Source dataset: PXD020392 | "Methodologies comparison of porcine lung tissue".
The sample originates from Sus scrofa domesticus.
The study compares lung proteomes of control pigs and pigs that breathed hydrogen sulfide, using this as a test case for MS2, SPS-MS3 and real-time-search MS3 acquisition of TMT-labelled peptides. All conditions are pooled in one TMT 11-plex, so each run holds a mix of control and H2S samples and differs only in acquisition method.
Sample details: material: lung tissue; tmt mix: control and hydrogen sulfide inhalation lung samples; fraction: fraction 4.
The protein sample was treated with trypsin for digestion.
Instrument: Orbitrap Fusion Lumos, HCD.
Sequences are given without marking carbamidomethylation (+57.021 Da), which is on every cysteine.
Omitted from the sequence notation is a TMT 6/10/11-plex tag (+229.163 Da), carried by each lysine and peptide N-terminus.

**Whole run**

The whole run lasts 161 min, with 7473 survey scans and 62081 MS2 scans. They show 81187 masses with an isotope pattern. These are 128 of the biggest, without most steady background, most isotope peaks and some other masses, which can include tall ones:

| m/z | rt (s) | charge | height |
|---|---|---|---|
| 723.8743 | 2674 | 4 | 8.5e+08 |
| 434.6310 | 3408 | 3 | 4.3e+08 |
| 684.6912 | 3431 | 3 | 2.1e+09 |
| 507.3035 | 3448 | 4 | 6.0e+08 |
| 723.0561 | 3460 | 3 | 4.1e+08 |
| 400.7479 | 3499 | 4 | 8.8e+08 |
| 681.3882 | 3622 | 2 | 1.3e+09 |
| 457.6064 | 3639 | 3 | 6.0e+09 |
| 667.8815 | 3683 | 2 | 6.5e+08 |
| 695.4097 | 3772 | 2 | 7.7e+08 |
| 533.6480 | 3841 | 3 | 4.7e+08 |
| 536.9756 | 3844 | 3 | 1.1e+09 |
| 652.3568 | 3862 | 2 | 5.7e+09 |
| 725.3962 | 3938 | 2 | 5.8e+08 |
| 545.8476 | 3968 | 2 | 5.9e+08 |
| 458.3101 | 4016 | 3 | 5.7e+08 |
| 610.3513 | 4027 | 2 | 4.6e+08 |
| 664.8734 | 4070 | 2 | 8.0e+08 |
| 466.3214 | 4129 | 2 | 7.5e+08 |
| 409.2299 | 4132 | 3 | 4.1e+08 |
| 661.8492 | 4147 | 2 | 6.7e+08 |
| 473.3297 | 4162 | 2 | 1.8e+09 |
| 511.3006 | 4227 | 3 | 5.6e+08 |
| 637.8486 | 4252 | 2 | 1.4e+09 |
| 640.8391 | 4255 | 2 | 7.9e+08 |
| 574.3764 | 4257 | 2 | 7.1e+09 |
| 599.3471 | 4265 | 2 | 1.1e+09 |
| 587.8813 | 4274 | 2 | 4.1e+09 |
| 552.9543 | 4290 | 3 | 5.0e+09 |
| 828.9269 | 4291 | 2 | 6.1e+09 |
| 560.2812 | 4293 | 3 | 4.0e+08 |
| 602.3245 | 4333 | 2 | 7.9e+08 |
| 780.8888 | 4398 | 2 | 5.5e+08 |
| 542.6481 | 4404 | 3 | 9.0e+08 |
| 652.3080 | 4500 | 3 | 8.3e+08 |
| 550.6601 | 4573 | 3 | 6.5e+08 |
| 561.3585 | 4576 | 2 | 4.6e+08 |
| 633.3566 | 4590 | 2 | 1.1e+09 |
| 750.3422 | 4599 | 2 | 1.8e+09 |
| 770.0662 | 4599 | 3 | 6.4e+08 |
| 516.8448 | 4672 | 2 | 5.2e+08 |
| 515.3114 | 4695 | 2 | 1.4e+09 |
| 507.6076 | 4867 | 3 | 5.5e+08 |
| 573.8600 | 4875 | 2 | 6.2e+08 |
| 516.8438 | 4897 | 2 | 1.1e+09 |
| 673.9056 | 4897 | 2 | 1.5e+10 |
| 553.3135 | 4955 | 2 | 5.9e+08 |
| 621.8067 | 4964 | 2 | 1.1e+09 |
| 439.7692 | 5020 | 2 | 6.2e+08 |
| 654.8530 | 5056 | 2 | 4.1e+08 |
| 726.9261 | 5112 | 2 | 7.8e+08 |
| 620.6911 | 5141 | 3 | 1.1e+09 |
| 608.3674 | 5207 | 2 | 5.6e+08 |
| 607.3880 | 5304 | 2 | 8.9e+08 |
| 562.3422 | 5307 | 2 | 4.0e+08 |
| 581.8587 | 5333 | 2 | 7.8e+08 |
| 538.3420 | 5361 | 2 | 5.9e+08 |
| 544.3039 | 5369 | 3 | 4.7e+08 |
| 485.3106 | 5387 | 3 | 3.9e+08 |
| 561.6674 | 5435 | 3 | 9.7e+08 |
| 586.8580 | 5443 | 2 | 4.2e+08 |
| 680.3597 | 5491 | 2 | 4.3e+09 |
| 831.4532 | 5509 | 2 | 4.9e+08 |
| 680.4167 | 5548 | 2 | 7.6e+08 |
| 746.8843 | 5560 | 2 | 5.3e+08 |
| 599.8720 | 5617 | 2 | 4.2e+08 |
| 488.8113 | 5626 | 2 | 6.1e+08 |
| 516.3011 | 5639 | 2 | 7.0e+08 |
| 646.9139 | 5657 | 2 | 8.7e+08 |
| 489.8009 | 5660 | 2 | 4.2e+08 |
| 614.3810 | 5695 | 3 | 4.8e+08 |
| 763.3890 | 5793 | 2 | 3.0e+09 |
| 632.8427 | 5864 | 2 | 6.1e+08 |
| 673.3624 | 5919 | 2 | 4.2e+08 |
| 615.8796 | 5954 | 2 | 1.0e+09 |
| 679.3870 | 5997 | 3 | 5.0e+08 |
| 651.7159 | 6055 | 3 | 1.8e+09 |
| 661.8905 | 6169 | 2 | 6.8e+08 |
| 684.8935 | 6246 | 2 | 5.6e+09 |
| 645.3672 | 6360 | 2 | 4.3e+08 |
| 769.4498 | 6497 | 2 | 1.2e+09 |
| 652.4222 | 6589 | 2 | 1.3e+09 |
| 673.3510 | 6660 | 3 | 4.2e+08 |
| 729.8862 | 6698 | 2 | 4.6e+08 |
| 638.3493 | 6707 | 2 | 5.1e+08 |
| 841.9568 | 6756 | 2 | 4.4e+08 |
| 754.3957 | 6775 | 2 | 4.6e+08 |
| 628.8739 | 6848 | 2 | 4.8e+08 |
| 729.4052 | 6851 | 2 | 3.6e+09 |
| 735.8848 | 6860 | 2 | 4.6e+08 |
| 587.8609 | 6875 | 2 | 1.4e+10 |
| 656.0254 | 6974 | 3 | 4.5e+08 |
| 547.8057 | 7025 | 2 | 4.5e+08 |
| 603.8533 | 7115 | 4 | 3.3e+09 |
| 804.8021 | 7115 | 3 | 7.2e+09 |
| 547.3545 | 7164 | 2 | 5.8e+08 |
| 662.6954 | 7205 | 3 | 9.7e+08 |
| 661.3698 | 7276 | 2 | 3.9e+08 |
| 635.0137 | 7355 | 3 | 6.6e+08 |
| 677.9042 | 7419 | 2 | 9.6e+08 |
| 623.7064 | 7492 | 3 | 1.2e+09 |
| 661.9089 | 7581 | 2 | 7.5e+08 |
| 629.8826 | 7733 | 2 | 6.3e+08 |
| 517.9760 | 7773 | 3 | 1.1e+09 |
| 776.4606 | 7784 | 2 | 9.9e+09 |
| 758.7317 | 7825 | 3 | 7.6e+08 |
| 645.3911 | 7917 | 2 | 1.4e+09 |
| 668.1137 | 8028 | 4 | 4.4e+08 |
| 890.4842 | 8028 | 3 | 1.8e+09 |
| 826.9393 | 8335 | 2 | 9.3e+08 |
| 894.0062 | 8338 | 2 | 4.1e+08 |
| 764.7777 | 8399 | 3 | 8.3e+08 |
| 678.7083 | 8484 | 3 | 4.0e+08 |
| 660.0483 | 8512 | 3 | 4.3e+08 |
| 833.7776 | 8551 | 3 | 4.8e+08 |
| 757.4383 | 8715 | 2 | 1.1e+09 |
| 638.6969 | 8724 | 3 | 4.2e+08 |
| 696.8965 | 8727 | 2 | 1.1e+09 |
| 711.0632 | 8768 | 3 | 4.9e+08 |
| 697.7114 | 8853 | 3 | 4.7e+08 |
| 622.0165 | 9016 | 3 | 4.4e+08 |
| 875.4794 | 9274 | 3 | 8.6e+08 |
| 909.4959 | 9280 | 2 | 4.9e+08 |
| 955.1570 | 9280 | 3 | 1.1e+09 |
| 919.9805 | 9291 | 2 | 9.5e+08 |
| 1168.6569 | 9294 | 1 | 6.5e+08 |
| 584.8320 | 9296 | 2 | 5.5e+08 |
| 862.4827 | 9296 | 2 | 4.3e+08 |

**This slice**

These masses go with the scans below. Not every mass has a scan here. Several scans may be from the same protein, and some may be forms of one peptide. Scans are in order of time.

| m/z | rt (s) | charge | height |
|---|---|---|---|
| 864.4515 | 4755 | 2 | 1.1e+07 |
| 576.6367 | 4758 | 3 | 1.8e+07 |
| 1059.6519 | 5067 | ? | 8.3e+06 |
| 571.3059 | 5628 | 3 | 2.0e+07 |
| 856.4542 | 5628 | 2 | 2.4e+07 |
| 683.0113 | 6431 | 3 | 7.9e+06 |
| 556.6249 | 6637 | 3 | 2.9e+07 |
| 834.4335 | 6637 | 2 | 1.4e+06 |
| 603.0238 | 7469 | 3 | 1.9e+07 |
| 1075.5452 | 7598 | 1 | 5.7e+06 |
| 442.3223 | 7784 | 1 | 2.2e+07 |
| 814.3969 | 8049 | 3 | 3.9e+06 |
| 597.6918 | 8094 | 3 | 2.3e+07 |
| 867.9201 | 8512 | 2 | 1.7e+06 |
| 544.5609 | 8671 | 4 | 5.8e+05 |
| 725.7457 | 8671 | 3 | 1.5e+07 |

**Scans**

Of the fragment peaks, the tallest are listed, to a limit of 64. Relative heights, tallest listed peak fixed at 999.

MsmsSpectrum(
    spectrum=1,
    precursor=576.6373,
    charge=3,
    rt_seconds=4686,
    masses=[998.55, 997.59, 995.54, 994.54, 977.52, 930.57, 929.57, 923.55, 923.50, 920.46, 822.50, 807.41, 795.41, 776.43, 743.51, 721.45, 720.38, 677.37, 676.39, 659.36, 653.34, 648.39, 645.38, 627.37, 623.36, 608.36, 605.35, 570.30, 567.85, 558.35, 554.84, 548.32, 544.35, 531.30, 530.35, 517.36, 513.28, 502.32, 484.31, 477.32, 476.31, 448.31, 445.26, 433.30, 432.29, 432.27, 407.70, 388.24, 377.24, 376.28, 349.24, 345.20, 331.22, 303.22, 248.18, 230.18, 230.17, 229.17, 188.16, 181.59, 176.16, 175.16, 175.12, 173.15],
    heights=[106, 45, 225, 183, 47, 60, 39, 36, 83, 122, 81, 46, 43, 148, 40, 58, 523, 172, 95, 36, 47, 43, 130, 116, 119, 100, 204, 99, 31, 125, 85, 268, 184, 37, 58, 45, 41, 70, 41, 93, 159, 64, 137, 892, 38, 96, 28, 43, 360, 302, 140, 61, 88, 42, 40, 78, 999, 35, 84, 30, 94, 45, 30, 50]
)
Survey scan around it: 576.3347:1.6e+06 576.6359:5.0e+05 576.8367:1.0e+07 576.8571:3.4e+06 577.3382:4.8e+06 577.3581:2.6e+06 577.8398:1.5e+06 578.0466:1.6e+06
Peak annotations: y1 at 175.12, y5 at 513.28, y6 at 570.30, y8++ at 407.70, b2 at 388.24, b3 at 445.26, b4 at 558.35, b5 at 645.38, y7-CH4SO at 653.34, y9-CH4SO at 807.41, y10-CH4SO at 920.46, b5-H2O at 627.37, a4 at 530.35, whole tag at 230.17
Best candidate: SAGISVP(ox)GPM(ox)GPSGPR (35%); else another sequence or form (65%)
Source protein: Alpha1 chain of type I collagen (COL1A1, A0A1S7J210), if the peptide is right

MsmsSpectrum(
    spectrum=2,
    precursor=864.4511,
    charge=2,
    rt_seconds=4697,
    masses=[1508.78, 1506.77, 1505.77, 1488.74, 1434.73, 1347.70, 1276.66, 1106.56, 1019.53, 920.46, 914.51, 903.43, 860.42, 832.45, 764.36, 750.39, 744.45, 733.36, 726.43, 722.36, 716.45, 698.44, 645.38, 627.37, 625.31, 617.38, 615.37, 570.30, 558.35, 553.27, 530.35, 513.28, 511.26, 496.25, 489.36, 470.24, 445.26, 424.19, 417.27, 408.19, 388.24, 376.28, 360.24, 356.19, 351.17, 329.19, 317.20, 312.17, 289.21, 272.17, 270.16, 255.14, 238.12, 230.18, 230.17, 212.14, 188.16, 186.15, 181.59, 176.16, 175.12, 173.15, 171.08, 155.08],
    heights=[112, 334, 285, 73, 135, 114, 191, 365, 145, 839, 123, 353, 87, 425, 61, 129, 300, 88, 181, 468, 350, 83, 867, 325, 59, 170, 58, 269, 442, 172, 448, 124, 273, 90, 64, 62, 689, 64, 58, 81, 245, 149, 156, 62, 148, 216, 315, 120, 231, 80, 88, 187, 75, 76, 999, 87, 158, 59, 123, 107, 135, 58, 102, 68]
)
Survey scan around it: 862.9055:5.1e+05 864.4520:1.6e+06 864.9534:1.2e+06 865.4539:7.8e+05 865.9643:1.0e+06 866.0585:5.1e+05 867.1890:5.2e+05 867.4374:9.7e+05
Peak annotations: y1 at 175.12, y2 at 272.17, y3 at 329.19, y5 at 513.28, y6 at 570.30, b1 at 317.20, b2 at 388.24, b3 at 445.26, b4 at 558.35, b5 at 645.38, b6 at 744.45, b8 at 914.51, y2-NH3 at 255.14, y3-NH3 at 312.17, y5-NH3 at 496.25, y6-NH3 at 553.27, y8-CH4SO at 750.39, y10-CH4SO at 920.46, y11-CH4SO at 1019.53, y12-CH4SO at 1106.56, y14-CH4SO at 1276.66, y15-CH4SO at 1347.70, b5-H2O at 627.37, b6-H2O at 726.43, a1 at 289.21, a2 at 360.24, a3 at 417.27, a4 at 530.35, a5 at 617.38, a6 at 716.45, p-CH4SO++ at 832.45, whole tag at 230.17
Best candidate: SAGISVP(ox)GPM(ox)GPSGPR (45%); else SAGISVP(ox)GP(ox)MGPSGPR (25%); else another sequence or form (30%)
Localization is not certain.
Source protein: Alpha1 chain of type I collagen (COL1A1, A0A1S7J210), if the peptide is right

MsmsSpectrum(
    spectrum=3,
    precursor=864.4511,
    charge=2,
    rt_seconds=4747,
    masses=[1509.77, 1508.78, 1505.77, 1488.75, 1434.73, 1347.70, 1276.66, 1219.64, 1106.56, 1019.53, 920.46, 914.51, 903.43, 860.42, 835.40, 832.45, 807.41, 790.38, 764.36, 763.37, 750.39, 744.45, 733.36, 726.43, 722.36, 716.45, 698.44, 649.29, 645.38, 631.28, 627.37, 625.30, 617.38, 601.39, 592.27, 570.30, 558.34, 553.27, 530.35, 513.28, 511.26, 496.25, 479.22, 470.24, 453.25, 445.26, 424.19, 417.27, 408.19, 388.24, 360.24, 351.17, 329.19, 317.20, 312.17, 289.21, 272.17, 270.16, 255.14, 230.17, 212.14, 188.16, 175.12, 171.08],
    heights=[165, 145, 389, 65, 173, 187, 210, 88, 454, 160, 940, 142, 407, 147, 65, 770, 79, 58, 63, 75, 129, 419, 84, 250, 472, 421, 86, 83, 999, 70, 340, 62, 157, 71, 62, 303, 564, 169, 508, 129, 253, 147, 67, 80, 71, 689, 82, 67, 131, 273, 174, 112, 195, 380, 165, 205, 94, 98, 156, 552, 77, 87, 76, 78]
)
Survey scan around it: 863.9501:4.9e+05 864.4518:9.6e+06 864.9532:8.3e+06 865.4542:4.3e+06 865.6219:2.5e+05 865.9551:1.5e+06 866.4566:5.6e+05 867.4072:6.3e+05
Peak annotations: y1 at 175.12, y2 at 272.17, y3 at 329.19, y5 at 513.28, y6 at 570.30, b1 at 317.20, b2 at 388.24, b3 at 445.26, b4 at 558.34, b5 at 645.38, b6 at 744.45, b8 at 914.51, y2-NH3 at 255.14, y3-NH3 at 312.17, y5-NH3 at 496.25, y6-NH3 at 553.27, y8-CH4SO at 750.39, y9-CH4SO at 807.41, y10-CH4SO at 920.46, y11-CH4SO at 1019.53, y12-CH4SO at 1106.56, y13-CH4SO at 1219.64, y14-CH4SO at 1276.66, y15-CH4SO at 1347.70, b5-H2O at 627.37, b6-H2O at 726.43, a1 at 289.21, a2 at 360.24, a3 at 417.27, a4 at 530.35, a5 at 617.38, a6 at 716.45, p-CH4SO++ at 832.45, int. P(ox)G at 171.08, whole tag at 230.17
Best candidate: SAGISVP(ox)GPM(ox)GPSGPR (50%); else SAGISVP(ox)GP(ox)MGPSGPR (25%); else another sequence or form (25%)
Localization is not certain.
Source protein: Alpha1 chain of type I collagen (COL1A1, A0A1S7J210), if the peptide is right

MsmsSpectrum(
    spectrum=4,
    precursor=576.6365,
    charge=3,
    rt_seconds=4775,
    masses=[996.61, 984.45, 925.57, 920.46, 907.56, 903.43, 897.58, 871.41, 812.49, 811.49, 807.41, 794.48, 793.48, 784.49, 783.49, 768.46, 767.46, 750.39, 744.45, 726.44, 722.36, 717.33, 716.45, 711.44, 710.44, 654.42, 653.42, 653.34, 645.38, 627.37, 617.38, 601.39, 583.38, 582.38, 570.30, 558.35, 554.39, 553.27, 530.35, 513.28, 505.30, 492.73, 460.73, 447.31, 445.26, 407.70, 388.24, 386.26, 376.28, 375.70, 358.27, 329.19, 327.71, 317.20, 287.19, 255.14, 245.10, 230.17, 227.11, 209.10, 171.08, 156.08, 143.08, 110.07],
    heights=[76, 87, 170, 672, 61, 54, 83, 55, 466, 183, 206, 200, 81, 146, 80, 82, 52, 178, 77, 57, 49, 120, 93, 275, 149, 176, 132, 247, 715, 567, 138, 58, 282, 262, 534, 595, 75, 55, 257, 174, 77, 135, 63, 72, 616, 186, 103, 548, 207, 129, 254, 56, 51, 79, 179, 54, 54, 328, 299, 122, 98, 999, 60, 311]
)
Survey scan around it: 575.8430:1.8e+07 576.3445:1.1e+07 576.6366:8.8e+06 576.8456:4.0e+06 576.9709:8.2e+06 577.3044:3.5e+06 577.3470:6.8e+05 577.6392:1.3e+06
Peak annotations: y3 at 329.19, y5 at 513.28, y6 at 570.30, y7 at 717.33, y8++ at 407.70, y9 at 871.41, y10 at 984.45, y10++ at 492.73, b1 at 317.20, b2 at 388.24, b3 at 445.26, b4 at 558.35, b5 at 645.38, b6 at 744.45, y2-NH3 at 255.14, y6-NH3 at 553.27, y7-CH4SO at 653.34, y8-CH4SO at 750.39, y8-CH4SO++ at 375.70, y9-CH4SO at 807.41, y10-CH4SO at 920.46, y10-CH4SO++ at 460.73, b5-H2O at 627.37, b6-H2O at 726.44, a4 at 530.35, a5 at 617.38, a6 at 716.45, whole tag at 230.17
Best candidate: SAGISVP(ox)GPM(ox)GPSGPR (85%); else another sequence or form (15%)
Source protein: Alpha1 chain of type I collagen (COL1A1, A0A1S7J210)

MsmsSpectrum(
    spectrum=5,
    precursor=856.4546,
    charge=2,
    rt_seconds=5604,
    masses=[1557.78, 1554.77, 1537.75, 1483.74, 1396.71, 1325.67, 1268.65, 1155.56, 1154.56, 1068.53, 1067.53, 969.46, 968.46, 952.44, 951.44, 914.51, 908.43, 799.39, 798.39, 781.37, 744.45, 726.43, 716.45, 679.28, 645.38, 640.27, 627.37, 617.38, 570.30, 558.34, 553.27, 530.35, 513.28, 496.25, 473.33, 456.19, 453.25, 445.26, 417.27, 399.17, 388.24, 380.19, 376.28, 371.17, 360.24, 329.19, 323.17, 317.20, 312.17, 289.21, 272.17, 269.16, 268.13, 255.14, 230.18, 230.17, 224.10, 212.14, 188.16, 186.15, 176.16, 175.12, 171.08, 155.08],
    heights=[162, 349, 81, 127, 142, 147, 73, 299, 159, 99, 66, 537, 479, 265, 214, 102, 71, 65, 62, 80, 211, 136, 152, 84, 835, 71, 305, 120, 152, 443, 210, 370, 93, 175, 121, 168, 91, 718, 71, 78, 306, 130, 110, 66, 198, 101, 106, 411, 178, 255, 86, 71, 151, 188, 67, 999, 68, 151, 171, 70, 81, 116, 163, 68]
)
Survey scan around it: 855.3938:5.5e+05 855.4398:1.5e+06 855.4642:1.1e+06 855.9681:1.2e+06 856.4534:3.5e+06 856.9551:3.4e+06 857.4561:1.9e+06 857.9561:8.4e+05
Compared with scan 4, the neutral mass is about 15.99 Da lighter. Shared peaks include that scan's b2, b3, b4, b5, b6, y3, y5 and y6. Moved by the same mass: scan 4's y10 to 968.46.
Peak annotations: y1 at 175.12, y2 at 272.17, y3 at 329.19, y5 at 513.28, y6 at 570.30, y8 at 798.39, y10 at 968.46, y11 at 1067.53, y12 at 1154.56, b1 at 317.20, b2 at 388.24, b3 at 445.26, b4 at 558.34, b5 at 645.38, b6 at 744.45, b8 at 914.51, y2-NH3 at 255.14, y3-NH3 at 312.17, y5-NH3 at 496.25, y6-NH3 at 553.27, y8-NH3 at 781.37, y10-NH3 at 951.44, b5-H2O at 627.37, b6-H2O at 726.43, a1 at 289.21, a2 at 360.24, a3 at 417.27, a4 at 530.35, a5 at 617.38, a6 at 716.45, int. GP at 155.08, int. P(ox)G at 171.08, int. P(ox)GP at 268.13, int. P(ox)GPM at 399.17, int. P(ox)GPMG at 456.19, whole tag at 230.17, y10 13C at 969.46
Best candidate: SAGISVP(ox)GPMGPSGPR (90%); else SAGISVPGPM(ox)GPSGPR (5%)
Localization is not certain.
Source protein: Alpha1 chain of type I collagen (COL1A1, A0A1S7J210)

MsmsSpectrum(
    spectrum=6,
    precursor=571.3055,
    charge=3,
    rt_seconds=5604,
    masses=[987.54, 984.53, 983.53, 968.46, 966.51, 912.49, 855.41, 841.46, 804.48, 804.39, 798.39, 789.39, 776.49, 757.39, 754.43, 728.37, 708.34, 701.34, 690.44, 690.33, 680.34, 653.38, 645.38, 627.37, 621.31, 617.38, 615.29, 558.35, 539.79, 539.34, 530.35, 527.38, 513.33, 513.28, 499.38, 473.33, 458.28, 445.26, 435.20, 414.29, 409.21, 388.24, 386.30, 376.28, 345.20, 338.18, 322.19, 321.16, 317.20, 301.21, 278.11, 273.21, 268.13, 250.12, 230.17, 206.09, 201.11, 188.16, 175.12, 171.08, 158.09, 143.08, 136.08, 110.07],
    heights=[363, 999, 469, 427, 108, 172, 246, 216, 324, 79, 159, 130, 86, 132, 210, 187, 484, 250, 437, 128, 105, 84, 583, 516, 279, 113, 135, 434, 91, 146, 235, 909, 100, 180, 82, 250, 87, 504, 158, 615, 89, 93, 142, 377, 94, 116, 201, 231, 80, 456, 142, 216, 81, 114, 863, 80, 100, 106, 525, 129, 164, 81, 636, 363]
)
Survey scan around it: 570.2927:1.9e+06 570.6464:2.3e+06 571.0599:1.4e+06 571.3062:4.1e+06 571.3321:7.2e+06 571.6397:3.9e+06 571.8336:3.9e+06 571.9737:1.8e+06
The same neutral mass as scan 5, in a different charge state and at about the same time. Shared peaks include scan 5's b2, b3, b4, b5, y1, y5, y8 and y10.
Peak annotations: y1 at 175.12, y5 at 513.28, y7 at 701.34, y8 at 798.39, y9 at 855.41, y10 at 968.46, b1 at 317.20, b2 at 388.24, b3 at 445.26, b4 at 558.35, b5 at 645.38, y1-NH3 at 158.09, b5-H2O at 627.37, a4 at 530.35, a5 at 617.38, int. P(ox)GP at 268.13, whole tag at 230.17
Best candidate: SAGISVP(ox)GPMGPSGPR (90%)
Source protein: Alpha1 chain of type I collagen (COL1A1, A0A1S7J210)

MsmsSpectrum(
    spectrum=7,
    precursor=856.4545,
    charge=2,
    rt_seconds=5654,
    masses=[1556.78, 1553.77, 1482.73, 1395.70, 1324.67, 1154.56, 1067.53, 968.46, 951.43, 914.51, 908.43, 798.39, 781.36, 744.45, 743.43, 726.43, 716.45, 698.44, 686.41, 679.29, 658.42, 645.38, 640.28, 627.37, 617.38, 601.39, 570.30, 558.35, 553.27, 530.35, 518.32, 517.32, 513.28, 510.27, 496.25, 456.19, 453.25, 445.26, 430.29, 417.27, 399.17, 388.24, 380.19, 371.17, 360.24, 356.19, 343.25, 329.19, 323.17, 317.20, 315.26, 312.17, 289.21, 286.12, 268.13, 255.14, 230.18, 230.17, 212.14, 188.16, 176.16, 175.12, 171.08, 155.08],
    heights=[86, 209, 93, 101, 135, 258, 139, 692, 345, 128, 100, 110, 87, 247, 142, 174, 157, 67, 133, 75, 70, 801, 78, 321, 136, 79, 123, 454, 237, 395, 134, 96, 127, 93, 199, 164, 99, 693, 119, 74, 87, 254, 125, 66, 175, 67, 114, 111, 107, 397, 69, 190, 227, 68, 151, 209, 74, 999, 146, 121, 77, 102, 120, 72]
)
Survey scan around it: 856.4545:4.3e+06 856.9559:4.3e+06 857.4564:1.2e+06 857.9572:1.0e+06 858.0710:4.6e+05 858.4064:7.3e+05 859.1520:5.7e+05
The same precursor as scan 5. Recurring here: scan 5's y1, y3, y5, y6, y8, y10, y11 and y12.
Peak annotations: y1 at 175.12, y3 at 329.19, y5 at 513.28, y6 at 570.30, y8 at 798.39, y10 at 968.46, y11 at 1067.53, y12 at 1154.56, y14 at 1324.67, y15 at 1395.70, b1 at 317.20, b2 at 388.24, b3 at 445.26, b4 at 558.35, b5 at 645.38, b6 at 744.45, b8 at 914.51, y2-NH3 at 255.14, y3-NH3 at 312.17, y5-NH3 at 496.25, y6-NH3 at 553.27, y8-NH3 at 781.36, y10-NH3 at 951.43, b5-H2O at 627.37, b6-H2O at 726.43, a1 at 289.21, a2 at 360.24, a3 at 417.27, a4 at 530.35, a5 at 617.38, a6 at 716.45, int. GP at 155.08, int. P(ox)G at 171.08, int. P(ox)GP at 268.13, int. GPM at 286.12, int. P(ox)GPM at 399.17, int. P(ox)GPMG at 456.19, whole tag at 230.17
Best candidate: SAGISVP(ox)GPMGPSGPR (95%)
Source protein: Alpha1 chain of type I collagen (COL1A1, A0A1S7J210)

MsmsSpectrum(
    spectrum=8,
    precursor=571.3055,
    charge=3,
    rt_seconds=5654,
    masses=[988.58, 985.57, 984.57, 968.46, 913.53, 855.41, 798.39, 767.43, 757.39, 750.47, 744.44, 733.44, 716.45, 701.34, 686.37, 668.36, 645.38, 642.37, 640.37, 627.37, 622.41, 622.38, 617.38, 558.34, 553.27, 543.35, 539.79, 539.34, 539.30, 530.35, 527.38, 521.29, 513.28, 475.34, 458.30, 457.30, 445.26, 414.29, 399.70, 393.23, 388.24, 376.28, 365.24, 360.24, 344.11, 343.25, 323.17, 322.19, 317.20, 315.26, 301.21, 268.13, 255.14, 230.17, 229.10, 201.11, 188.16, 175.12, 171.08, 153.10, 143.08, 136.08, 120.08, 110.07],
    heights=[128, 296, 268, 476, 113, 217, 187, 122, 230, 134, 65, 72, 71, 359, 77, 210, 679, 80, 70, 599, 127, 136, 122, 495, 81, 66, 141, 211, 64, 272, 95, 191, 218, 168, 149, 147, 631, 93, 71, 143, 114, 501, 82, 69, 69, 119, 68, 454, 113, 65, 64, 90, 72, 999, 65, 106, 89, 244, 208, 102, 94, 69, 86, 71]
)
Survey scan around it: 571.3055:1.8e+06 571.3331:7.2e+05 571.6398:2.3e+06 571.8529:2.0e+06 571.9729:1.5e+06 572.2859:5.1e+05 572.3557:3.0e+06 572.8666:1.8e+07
The same precursor as scan 6. Recurring here: scan 6's b4, b5, y1, y5, y7, y8, y9 and y10.
Peak annotations: y1 at 175.12, y5 at 513.28, y7 at 701.34, y8 at 798.39, y8++ at 399.70, y9 at 855.41, y10 at 968.46, b1 at 317.20, b2 at 388.24, b3 at 445.26, b4 at 558.34, b5 at 645.38, b6 at 744.44, y2-NH3 at 255.14, y6-NH3 at 553.27, b5-H2O at 627.37, a2 at 360.24, a4 at 530.35, a5 at 617.38, a6 at 716.45, int. P(ox)GP at 268.13, whole tag at 230.17
Best candidate: SAGISVP(ox)GPMGPSGPR (98%)
Source protein: Alpha1 chain of type I collagen (COL1A1, A0A1S7J210)

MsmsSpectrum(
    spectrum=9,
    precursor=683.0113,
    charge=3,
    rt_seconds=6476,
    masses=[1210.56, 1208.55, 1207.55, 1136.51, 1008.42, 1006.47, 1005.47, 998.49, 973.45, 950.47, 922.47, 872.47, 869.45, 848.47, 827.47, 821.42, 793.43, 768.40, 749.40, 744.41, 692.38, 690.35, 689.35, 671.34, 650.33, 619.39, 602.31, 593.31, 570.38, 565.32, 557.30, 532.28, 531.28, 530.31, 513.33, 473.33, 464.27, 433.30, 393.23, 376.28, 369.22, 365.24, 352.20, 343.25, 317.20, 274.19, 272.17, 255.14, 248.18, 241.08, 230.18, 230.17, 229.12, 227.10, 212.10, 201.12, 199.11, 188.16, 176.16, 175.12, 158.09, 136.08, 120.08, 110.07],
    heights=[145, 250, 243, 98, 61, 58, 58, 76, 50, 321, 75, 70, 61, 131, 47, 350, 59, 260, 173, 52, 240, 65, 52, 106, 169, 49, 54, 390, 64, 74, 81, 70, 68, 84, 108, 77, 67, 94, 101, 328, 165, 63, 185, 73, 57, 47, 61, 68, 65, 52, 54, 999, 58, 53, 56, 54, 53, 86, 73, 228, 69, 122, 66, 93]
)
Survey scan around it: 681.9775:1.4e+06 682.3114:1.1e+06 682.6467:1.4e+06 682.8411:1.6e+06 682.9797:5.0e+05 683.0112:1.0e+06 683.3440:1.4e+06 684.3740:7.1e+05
Peak annotations: y1 at 175.12, y2 at 272.17, y3 at 369.22, y5 at 557.30, y6 at 671.34, y7 at 768.40, y8 at 869.45, y9 at 998.49, b1 at 317.20, b2 at 464.27, b3 at 593.31, b4 at 692.38, b5 at 821.42, b6 at 950.47, y1-NH3 at 158.09, y2-NH3 at 255.14, y3-NH3 at 352.20, a3 at 565.32, a5 at 793.43, a6 at 922.47, imm(F) at 120.08, whole tag at 230.17
Best candidate: SFEVEEVETPNSTPPR (99%)
Source protein: Septin-9 isoform b (A0A480MI58)

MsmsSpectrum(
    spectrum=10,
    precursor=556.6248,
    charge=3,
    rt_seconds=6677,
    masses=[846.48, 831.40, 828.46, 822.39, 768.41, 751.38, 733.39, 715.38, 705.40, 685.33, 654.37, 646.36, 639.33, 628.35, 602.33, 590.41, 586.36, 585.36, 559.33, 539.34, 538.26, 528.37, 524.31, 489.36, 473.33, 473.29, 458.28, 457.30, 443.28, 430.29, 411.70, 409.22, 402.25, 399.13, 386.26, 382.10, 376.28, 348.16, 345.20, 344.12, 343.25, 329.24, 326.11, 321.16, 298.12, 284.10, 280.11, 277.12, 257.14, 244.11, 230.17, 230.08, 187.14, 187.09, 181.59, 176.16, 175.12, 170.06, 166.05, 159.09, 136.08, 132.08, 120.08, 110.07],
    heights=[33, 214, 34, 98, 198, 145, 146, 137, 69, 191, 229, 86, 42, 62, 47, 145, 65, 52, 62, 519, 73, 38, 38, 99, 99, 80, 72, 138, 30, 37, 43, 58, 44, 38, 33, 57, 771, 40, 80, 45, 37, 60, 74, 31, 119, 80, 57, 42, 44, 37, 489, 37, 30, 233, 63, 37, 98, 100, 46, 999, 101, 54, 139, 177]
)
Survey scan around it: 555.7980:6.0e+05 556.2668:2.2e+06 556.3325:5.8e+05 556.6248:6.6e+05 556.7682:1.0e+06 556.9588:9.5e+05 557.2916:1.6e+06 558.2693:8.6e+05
Peak annotations: y1 at 175.12, y3 at 409.22, y4 at 538.26, y5 at 685.33, y6 at 822.39, y6++ at 411.70, b1 at 345.20, b2 at 458.28, b3 at 559.33, b4 at 646.36, b5 at 733.39, b6 at 846.48, y2-NH3 at 321.16, b4-H2O at 628.35, b5-H2O at 715.38, b6-H2O at 828.46, a2 at 430.29, a5 at 705.40, int. FEA at 348.16, imm(H) at 110.07, imm(F) at 120.08, imm(Y) at 136.08, whole tag at 230.17
Best candidate: DITSSIHFEAYR (99%)
Source protein: Septin-9 isoform b (A0A480MI58)

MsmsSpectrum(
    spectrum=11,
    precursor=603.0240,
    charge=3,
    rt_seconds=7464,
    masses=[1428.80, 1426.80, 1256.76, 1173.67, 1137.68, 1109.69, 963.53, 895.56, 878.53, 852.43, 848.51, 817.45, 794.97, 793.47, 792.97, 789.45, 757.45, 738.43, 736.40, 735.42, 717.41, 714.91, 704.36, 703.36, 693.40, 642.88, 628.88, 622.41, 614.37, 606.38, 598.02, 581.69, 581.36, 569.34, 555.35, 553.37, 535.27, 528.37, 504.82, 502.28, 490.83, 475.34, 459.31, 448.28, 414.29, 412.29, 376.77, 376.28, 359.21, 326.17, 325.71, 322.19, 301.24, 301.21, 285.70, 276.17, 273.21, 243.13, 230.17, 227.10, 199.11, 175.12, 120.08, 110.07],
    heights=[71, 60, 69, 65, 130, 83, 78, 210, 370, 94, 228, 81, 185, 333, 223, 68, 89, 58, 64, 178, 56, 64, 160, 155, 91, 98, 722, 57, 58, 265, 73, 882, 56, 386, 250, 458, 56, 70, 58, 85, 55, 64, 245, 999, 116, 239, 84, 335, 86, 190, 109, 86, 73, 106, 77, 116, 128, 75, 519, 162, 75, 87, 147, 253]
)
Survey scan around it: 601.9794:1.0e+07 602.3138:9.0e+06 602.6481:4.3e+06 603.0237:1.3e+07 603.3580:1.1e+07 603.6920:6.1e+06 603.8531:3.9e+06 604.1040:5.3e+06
Peak annotations: y1 at 376.28, b1 at 301.21, b2 at 414.29, b3++ at 285.70, b6 at 895.56, b6++ at 448.28, b7++ at 504.82, b8 at 1137.68, b8++ at 569.34, b9++ at 642.88, y2-CH4SO at 459.31, y3-CH4SO at 606.38, y4-CH4SO at 735.42, y5-CH4SO at 848.51, y6-CH4SO at 963.53, y8-CH4SO at 1173.67, b3-NH3 at 553.37, b4-NH3++ at 325.71, b6-NH3 at 878.53, a1 at 273.21, a8 at 1109.69, p-CH4SO+++ at 581.69, int. PLD at 326.17, imm(F) at 120.08, whole tag at 230.17
Best candidate: ALRPLDIEFM(ox)K (99%)
Source protein: Septin-9 isoform b (A0A480MI58)

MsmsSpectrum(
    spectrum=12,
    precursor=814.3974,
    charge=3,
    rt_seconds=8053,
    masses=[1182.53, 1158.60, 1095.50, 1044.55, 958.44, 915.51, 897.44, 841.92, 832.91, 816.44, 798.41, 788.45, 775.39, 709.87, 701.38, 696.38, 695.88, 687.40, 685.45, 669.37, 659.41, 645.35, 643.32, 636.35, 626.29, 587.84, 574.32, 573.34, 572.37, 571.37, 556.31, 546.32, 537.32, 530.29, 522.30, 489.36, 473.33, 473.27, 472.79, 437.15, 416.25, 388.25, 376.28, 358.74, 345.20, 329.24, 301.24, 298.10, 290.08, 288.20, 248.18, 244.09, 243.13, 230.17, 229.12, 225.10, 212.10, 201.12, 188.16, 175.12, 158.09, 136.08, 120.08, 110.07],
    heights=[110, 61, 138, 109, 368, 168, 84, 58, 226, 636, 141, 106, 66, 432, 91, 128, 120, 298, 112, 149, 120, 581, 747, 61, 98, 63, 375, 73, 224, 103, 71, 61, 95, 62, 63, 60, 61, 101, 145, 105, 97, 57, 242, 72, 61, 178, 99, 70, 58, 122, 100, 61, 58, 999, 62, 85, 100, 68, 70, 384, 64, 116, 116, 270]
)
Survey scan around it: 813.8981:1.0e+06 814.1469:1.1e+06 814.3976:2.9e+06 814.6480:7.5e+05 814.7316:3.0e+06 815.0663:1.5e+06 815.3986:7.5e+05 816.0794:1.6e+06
Peak annotations: y1 at 175.12, y2 at 288.20, y4 at 522.30, y5 at 669.37, y6 at 798.41, y7 at 958.44, y8 at 1095.50, y9 at 1182.53, b1 at 416.25, b2 at 473.27, b3 at 574.32, b4 at 687.40, b5 at 816.44, b6 at 915.51, b7 at 1044.55, b8 at 1158.60, y1-NH3 at 158.09, b3-H2O at 556.31, a1 at 388.25, a3 at 546.32, a4 at 659.41, a5 at 788.45, int. CEF at 437.15, imm(H) at 110.07, imm(F) at 120.08, imm(Y) at 136.08, whole tag at 230.17
Best candidate: WGTIEVENTSHCEFAYLR (99%)
Source protein: Septin-9 isoform b (A0A480MI58)

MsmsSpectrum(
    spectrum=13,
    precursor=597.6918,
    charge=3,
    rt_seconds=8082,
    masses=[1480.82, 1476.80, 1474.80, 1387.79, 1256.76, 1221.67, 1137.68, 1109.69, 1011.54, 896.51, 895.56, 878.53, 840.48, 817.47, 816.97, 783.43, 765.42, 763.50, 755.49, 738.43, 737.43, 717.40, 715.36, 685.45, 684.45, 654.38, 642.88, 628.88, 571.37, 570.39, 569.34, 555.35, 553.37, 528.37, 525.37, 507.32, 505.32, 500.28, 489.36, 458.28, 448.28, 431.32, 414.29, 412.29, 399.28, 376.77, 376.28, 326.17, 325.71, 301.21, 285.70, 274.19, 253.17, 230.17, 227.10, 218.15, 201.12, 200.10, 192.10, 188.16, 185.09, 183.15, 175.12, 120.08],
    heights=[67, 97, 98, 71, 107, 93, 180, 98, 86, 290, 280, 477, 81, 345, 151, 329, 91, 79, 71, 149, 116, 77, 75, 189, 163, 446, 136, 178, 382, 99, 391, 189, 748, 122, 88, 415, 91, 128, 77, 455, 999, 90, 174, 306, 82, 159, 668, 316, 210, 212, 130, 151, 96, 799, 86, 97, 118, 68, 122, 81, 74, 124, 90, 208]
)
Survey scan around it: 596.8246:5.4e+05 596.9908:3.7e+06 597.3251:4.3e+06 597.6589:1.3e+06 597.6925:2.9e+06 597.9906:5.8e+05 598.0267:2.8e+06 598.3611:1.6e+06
Against scan 11, this peptide measures about 16.00 Da lighter. Recurring here: scan 11's b2, b3++, b6, b6++, b8, b8++, b9++ and y1.
Peak annotations: y1 at 376.28, y2 at 507.32, y3 at 654.38, y4 at 783.43, y5 at 896.51, y6 at 1011.54, y8 at 1221.67, b1 at 301.21, b2 at 414.29, b3 at 570.39, b3++ at 285.70, b6 at 895.56, b6++ at 448.28, b8 at 1137.68, b8++ at 569.34, b9++ at 642.88, y4-H2O at 765.42, b3-NH3 at 553.37, b4-NH3++ at 325.71, b5-NH3 at 763.50, b6-NH3 at 878.53, a8 at 1109.69, int. PLD at 326.17, int. PLDIEF at 715.36, imm(F) at 120.08, whole tag at 230.17
Best candidate: ALRPLDIEFMK (99%)
Source protein: Septin-9 isoform b (A0A480MI58)

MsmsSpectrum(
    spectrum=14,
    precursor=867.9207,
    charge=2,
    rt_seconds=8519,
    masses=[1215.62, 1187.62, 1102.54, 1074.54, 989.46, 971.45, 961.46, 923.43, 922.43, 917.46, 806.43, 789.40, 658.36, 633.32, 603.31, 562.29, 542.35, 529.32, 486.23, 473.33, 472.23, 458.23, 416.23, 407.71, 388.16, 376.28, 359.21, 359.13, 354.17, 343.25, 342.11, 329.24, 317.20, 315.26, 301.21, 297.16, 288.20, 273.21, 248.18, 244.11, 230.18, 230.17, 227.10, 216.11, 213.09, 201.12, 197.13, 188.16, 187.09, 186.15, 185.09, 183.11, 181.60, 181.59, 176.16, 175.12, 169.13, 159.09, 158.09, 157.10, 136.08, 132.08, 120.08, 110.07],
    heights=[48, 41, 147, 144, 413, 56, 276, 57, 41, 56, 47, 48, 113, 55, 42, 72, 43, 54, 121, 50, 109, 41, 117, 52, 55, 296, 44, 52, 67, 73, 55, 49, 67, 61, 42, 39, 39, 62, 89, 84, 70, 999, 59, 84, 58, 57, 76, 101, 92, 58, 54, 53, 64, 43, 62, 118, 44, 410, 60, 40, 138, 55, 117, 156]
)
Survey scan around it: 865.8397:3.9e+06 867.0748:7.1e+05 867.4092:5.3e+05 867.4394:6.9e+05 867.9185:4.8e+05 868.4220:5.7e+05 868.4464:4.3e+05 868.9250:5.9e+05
Peak annotations: no assignments
Best candidate: no reliable match

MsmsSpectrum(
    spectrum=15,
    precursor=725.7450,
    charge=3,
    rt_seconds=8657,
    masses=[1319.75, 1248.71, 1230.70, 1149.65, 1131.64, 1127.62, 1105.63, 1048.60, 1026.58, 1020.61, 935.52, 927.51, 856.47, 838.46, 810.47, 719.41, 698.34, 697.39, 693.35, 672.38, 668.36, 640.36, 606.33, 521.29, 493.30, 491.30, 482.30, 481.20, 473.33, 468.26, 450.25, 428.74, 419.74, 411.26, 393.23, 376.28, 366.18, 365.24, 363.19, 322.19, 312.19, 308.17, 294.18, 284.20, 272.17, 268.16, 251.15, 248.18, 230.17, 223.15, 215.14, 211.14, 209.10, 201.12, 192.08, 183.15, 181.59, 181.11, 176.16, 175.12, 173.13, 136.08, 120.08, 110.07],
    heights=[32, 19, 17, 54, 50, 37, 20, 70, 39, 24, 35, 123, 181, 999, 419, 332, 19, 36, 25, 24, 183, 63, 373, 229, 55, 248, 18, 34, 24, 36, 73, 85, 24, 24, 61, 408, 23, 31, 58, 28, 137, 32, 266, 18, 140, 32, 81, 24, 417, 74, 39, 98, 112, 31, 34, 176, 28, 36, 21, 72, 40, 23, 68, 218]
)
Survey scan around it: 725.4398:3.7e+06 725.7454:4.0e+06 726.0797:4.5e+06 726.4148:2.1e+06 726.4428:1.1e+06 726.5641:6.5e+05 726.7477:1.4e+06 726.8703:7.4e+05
Peak annotations: y1 at 376.28, y2 at 491.30, y3 at 606.33, y4 at 719.41, y5 at 856.47, y5++ at 428.74, y6 at 927.51, y7 at 1026.58, y8 at 1127.62, b1 at 393.23, b2 at 450.25, b3 at 521.29, b4 at 668.36, b6 at 838.46, b7 at 935.52, b8 at 1048.60, b9 at 1149.65, b10 at 1248.71, b11 at 1319.75, y5-H2O++ at 419.74, b9-H2O at 1131.64, b10-H2O at 1230.70, a1 at 365.24, a3 at 493.30, a4 at 640.36, a6 at 810.47, a8 at 1020.61, int. TV-CO at 173.13, int. AH-CO at 181.11, int. LP-CO at 183.15, int. TV at 201.12, int. AH at 209.10, int. LP at 211.14, int. IT at 215.14, int. HL-CO at 223.15, int. HL at 251.15, int. GLP at 268.16, int. PIT-H2O at 294.18, int. VAH at 308.17, int. PIT at 312.19, int. AHL at 322.19, int. HLD at 366.18, int. PITV at 411.26, int. HLDD at 481.20, int. PITVA at 482.30, imm(H) at 110.07, imm(F) at 120.08, imm(Y) at 136.08, whole tag at 230.17
Best candidate: YGAFGLPITVAHLDDK (99%)
Source protein: Glutathione S-transferase kappa 1 (A0A480THA1)

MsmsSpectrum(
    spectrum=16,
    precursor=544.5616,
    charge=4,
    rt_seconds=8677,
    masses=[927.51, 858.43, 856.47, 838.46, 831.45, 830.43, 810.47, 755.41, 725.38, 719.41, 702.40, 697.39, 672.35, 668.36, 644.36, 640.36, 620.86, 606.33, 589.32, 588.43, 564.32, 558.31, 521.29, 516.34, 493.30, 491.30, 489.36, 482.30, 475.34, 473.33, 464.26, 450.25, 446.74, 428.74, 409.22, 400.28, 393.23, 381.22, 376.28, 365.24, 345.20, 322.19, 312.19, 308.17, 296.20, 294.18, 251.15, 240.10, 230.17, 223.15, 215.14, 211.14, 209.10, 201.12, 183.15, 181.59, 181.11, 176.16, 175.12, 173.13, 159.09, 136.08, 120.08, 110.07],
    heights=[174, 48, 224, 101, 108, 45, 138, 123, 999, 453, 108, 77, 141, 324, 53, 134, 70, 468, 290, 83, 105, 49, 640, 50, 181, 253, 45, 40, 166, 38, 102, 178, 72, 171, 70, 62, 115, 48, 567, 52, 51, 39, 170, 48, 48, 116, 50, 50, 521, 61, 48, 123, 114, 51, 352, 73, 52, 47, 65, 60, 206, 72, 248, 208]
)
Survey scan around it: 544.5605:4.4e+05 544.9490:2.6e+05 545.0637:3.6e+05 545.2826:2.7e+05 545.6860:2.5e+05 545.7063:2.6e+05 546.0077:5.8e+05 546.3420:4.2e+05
The same neutral mass as scan 15, in a different charge state and at about the same time. The peaks in common include that scan's b6, y1, y2, y3, y4, y5, y5++ and y6.
Peak annotations: y1 at 376.28, y2 at 491.30, y3 at 606.33, y4 at 719.41, y5 at 856.47, y5++ at 428.74, y6 at 927.51, y6++ at 464.26, y8++ at 564.32, y9++ at 620.86, b1 at 393.23, b2 at 450.25, b3 at 521.29, b4 at 668.36, b5 at 725.38, b6 at 838.46, a1 at 365.24, a3 at 493.30, a4 at 640.36, a5 at 697.39, a6 at 810.47, int. TV-CO at 173.13, int. AH-CO at 181.11, int. LP-CO at 183.15, int. TV at 201.12, int. AH at 209.10, int. LP at 211.14, int. IT at 215.14, int. HL-CO at 223.15, int. HL at 251.15, int. PIT-H2O at 294.18, int. VAH at 308.17, int. PIT at 312.19, int. AHL at 322.19, int. TVAH at 409.22, int. PITVA at 482.30, imm(H) at 110.07, imm(F) at 120.08, imm(Y) at 136.08, whole tag at 230.17
Best candidate: YGAFGLPITVAHLDDK (99%)
Source protein: Glutathione S-transferase kappa 1 (A0A480THA1)

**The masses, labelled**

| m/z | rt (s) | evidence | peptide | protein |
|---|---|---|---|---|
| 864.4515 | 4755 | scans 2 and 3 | SAGISVP(ox)GPM(ox)GPSGPR (only a guess) | COL1A1, if the peptide is right |
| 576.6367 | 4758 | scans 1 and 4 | SAGISVP(ox)GPM(ox)GPSGPR | COL1A1 |
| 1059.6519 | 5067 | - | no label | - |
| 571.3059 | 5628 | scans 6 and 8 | SAGISVP(ox)GPMGPSGPR | COL1A1 |
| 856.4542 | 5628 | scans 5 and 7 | SAGISVP(ox)GPMGPSGPR | COL1A1 |
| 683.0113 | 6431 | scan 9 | SFEVEEVETPNSTPPR | Septin-9 isoform b (A0A480MI58) |
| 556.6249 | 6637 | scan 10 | DITSSIHFEAYR | Septin-9 isoform b (A0A480MI58) |
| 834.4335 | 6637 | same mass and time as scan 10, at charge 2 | DITSSIHFEAYR | Septin-9 isoform b (A0A480MI58) |
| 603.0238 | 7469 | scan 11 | ALRPLDIEFM(ox)K | Septin-9 isoform b (A0A480MI58) |
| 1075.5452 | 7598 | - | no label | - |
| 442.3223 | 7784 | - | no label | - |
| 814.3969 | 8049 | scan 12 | WGTIEVENTSHCEFAYLR | Septin-9 isoform b (A0A480MI58) |
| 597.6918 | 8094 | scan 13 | ALRPLDIEFMK | Septin-9 isoform b (A0A480MI58) |
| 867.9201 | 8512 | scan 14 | no label | - |
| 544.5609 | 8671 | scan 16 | YGAFGLPITVAHLDDK | Glutathione S-transferase kappa 1 (A0A480THA1) |
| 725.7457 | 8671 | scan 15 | YGAFGLPITVAHLDDK | Glutathione S-transferase kappa 1 (A0A480THA1) |

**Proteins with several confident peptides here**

- Scans 9, 10, 11, 12 and 13: 4 peptides of Septin-9 isoform b (A0A480MI58). These scans cover residues 201-216, 591-601, 690-707 and 720-731 of its 756 residues.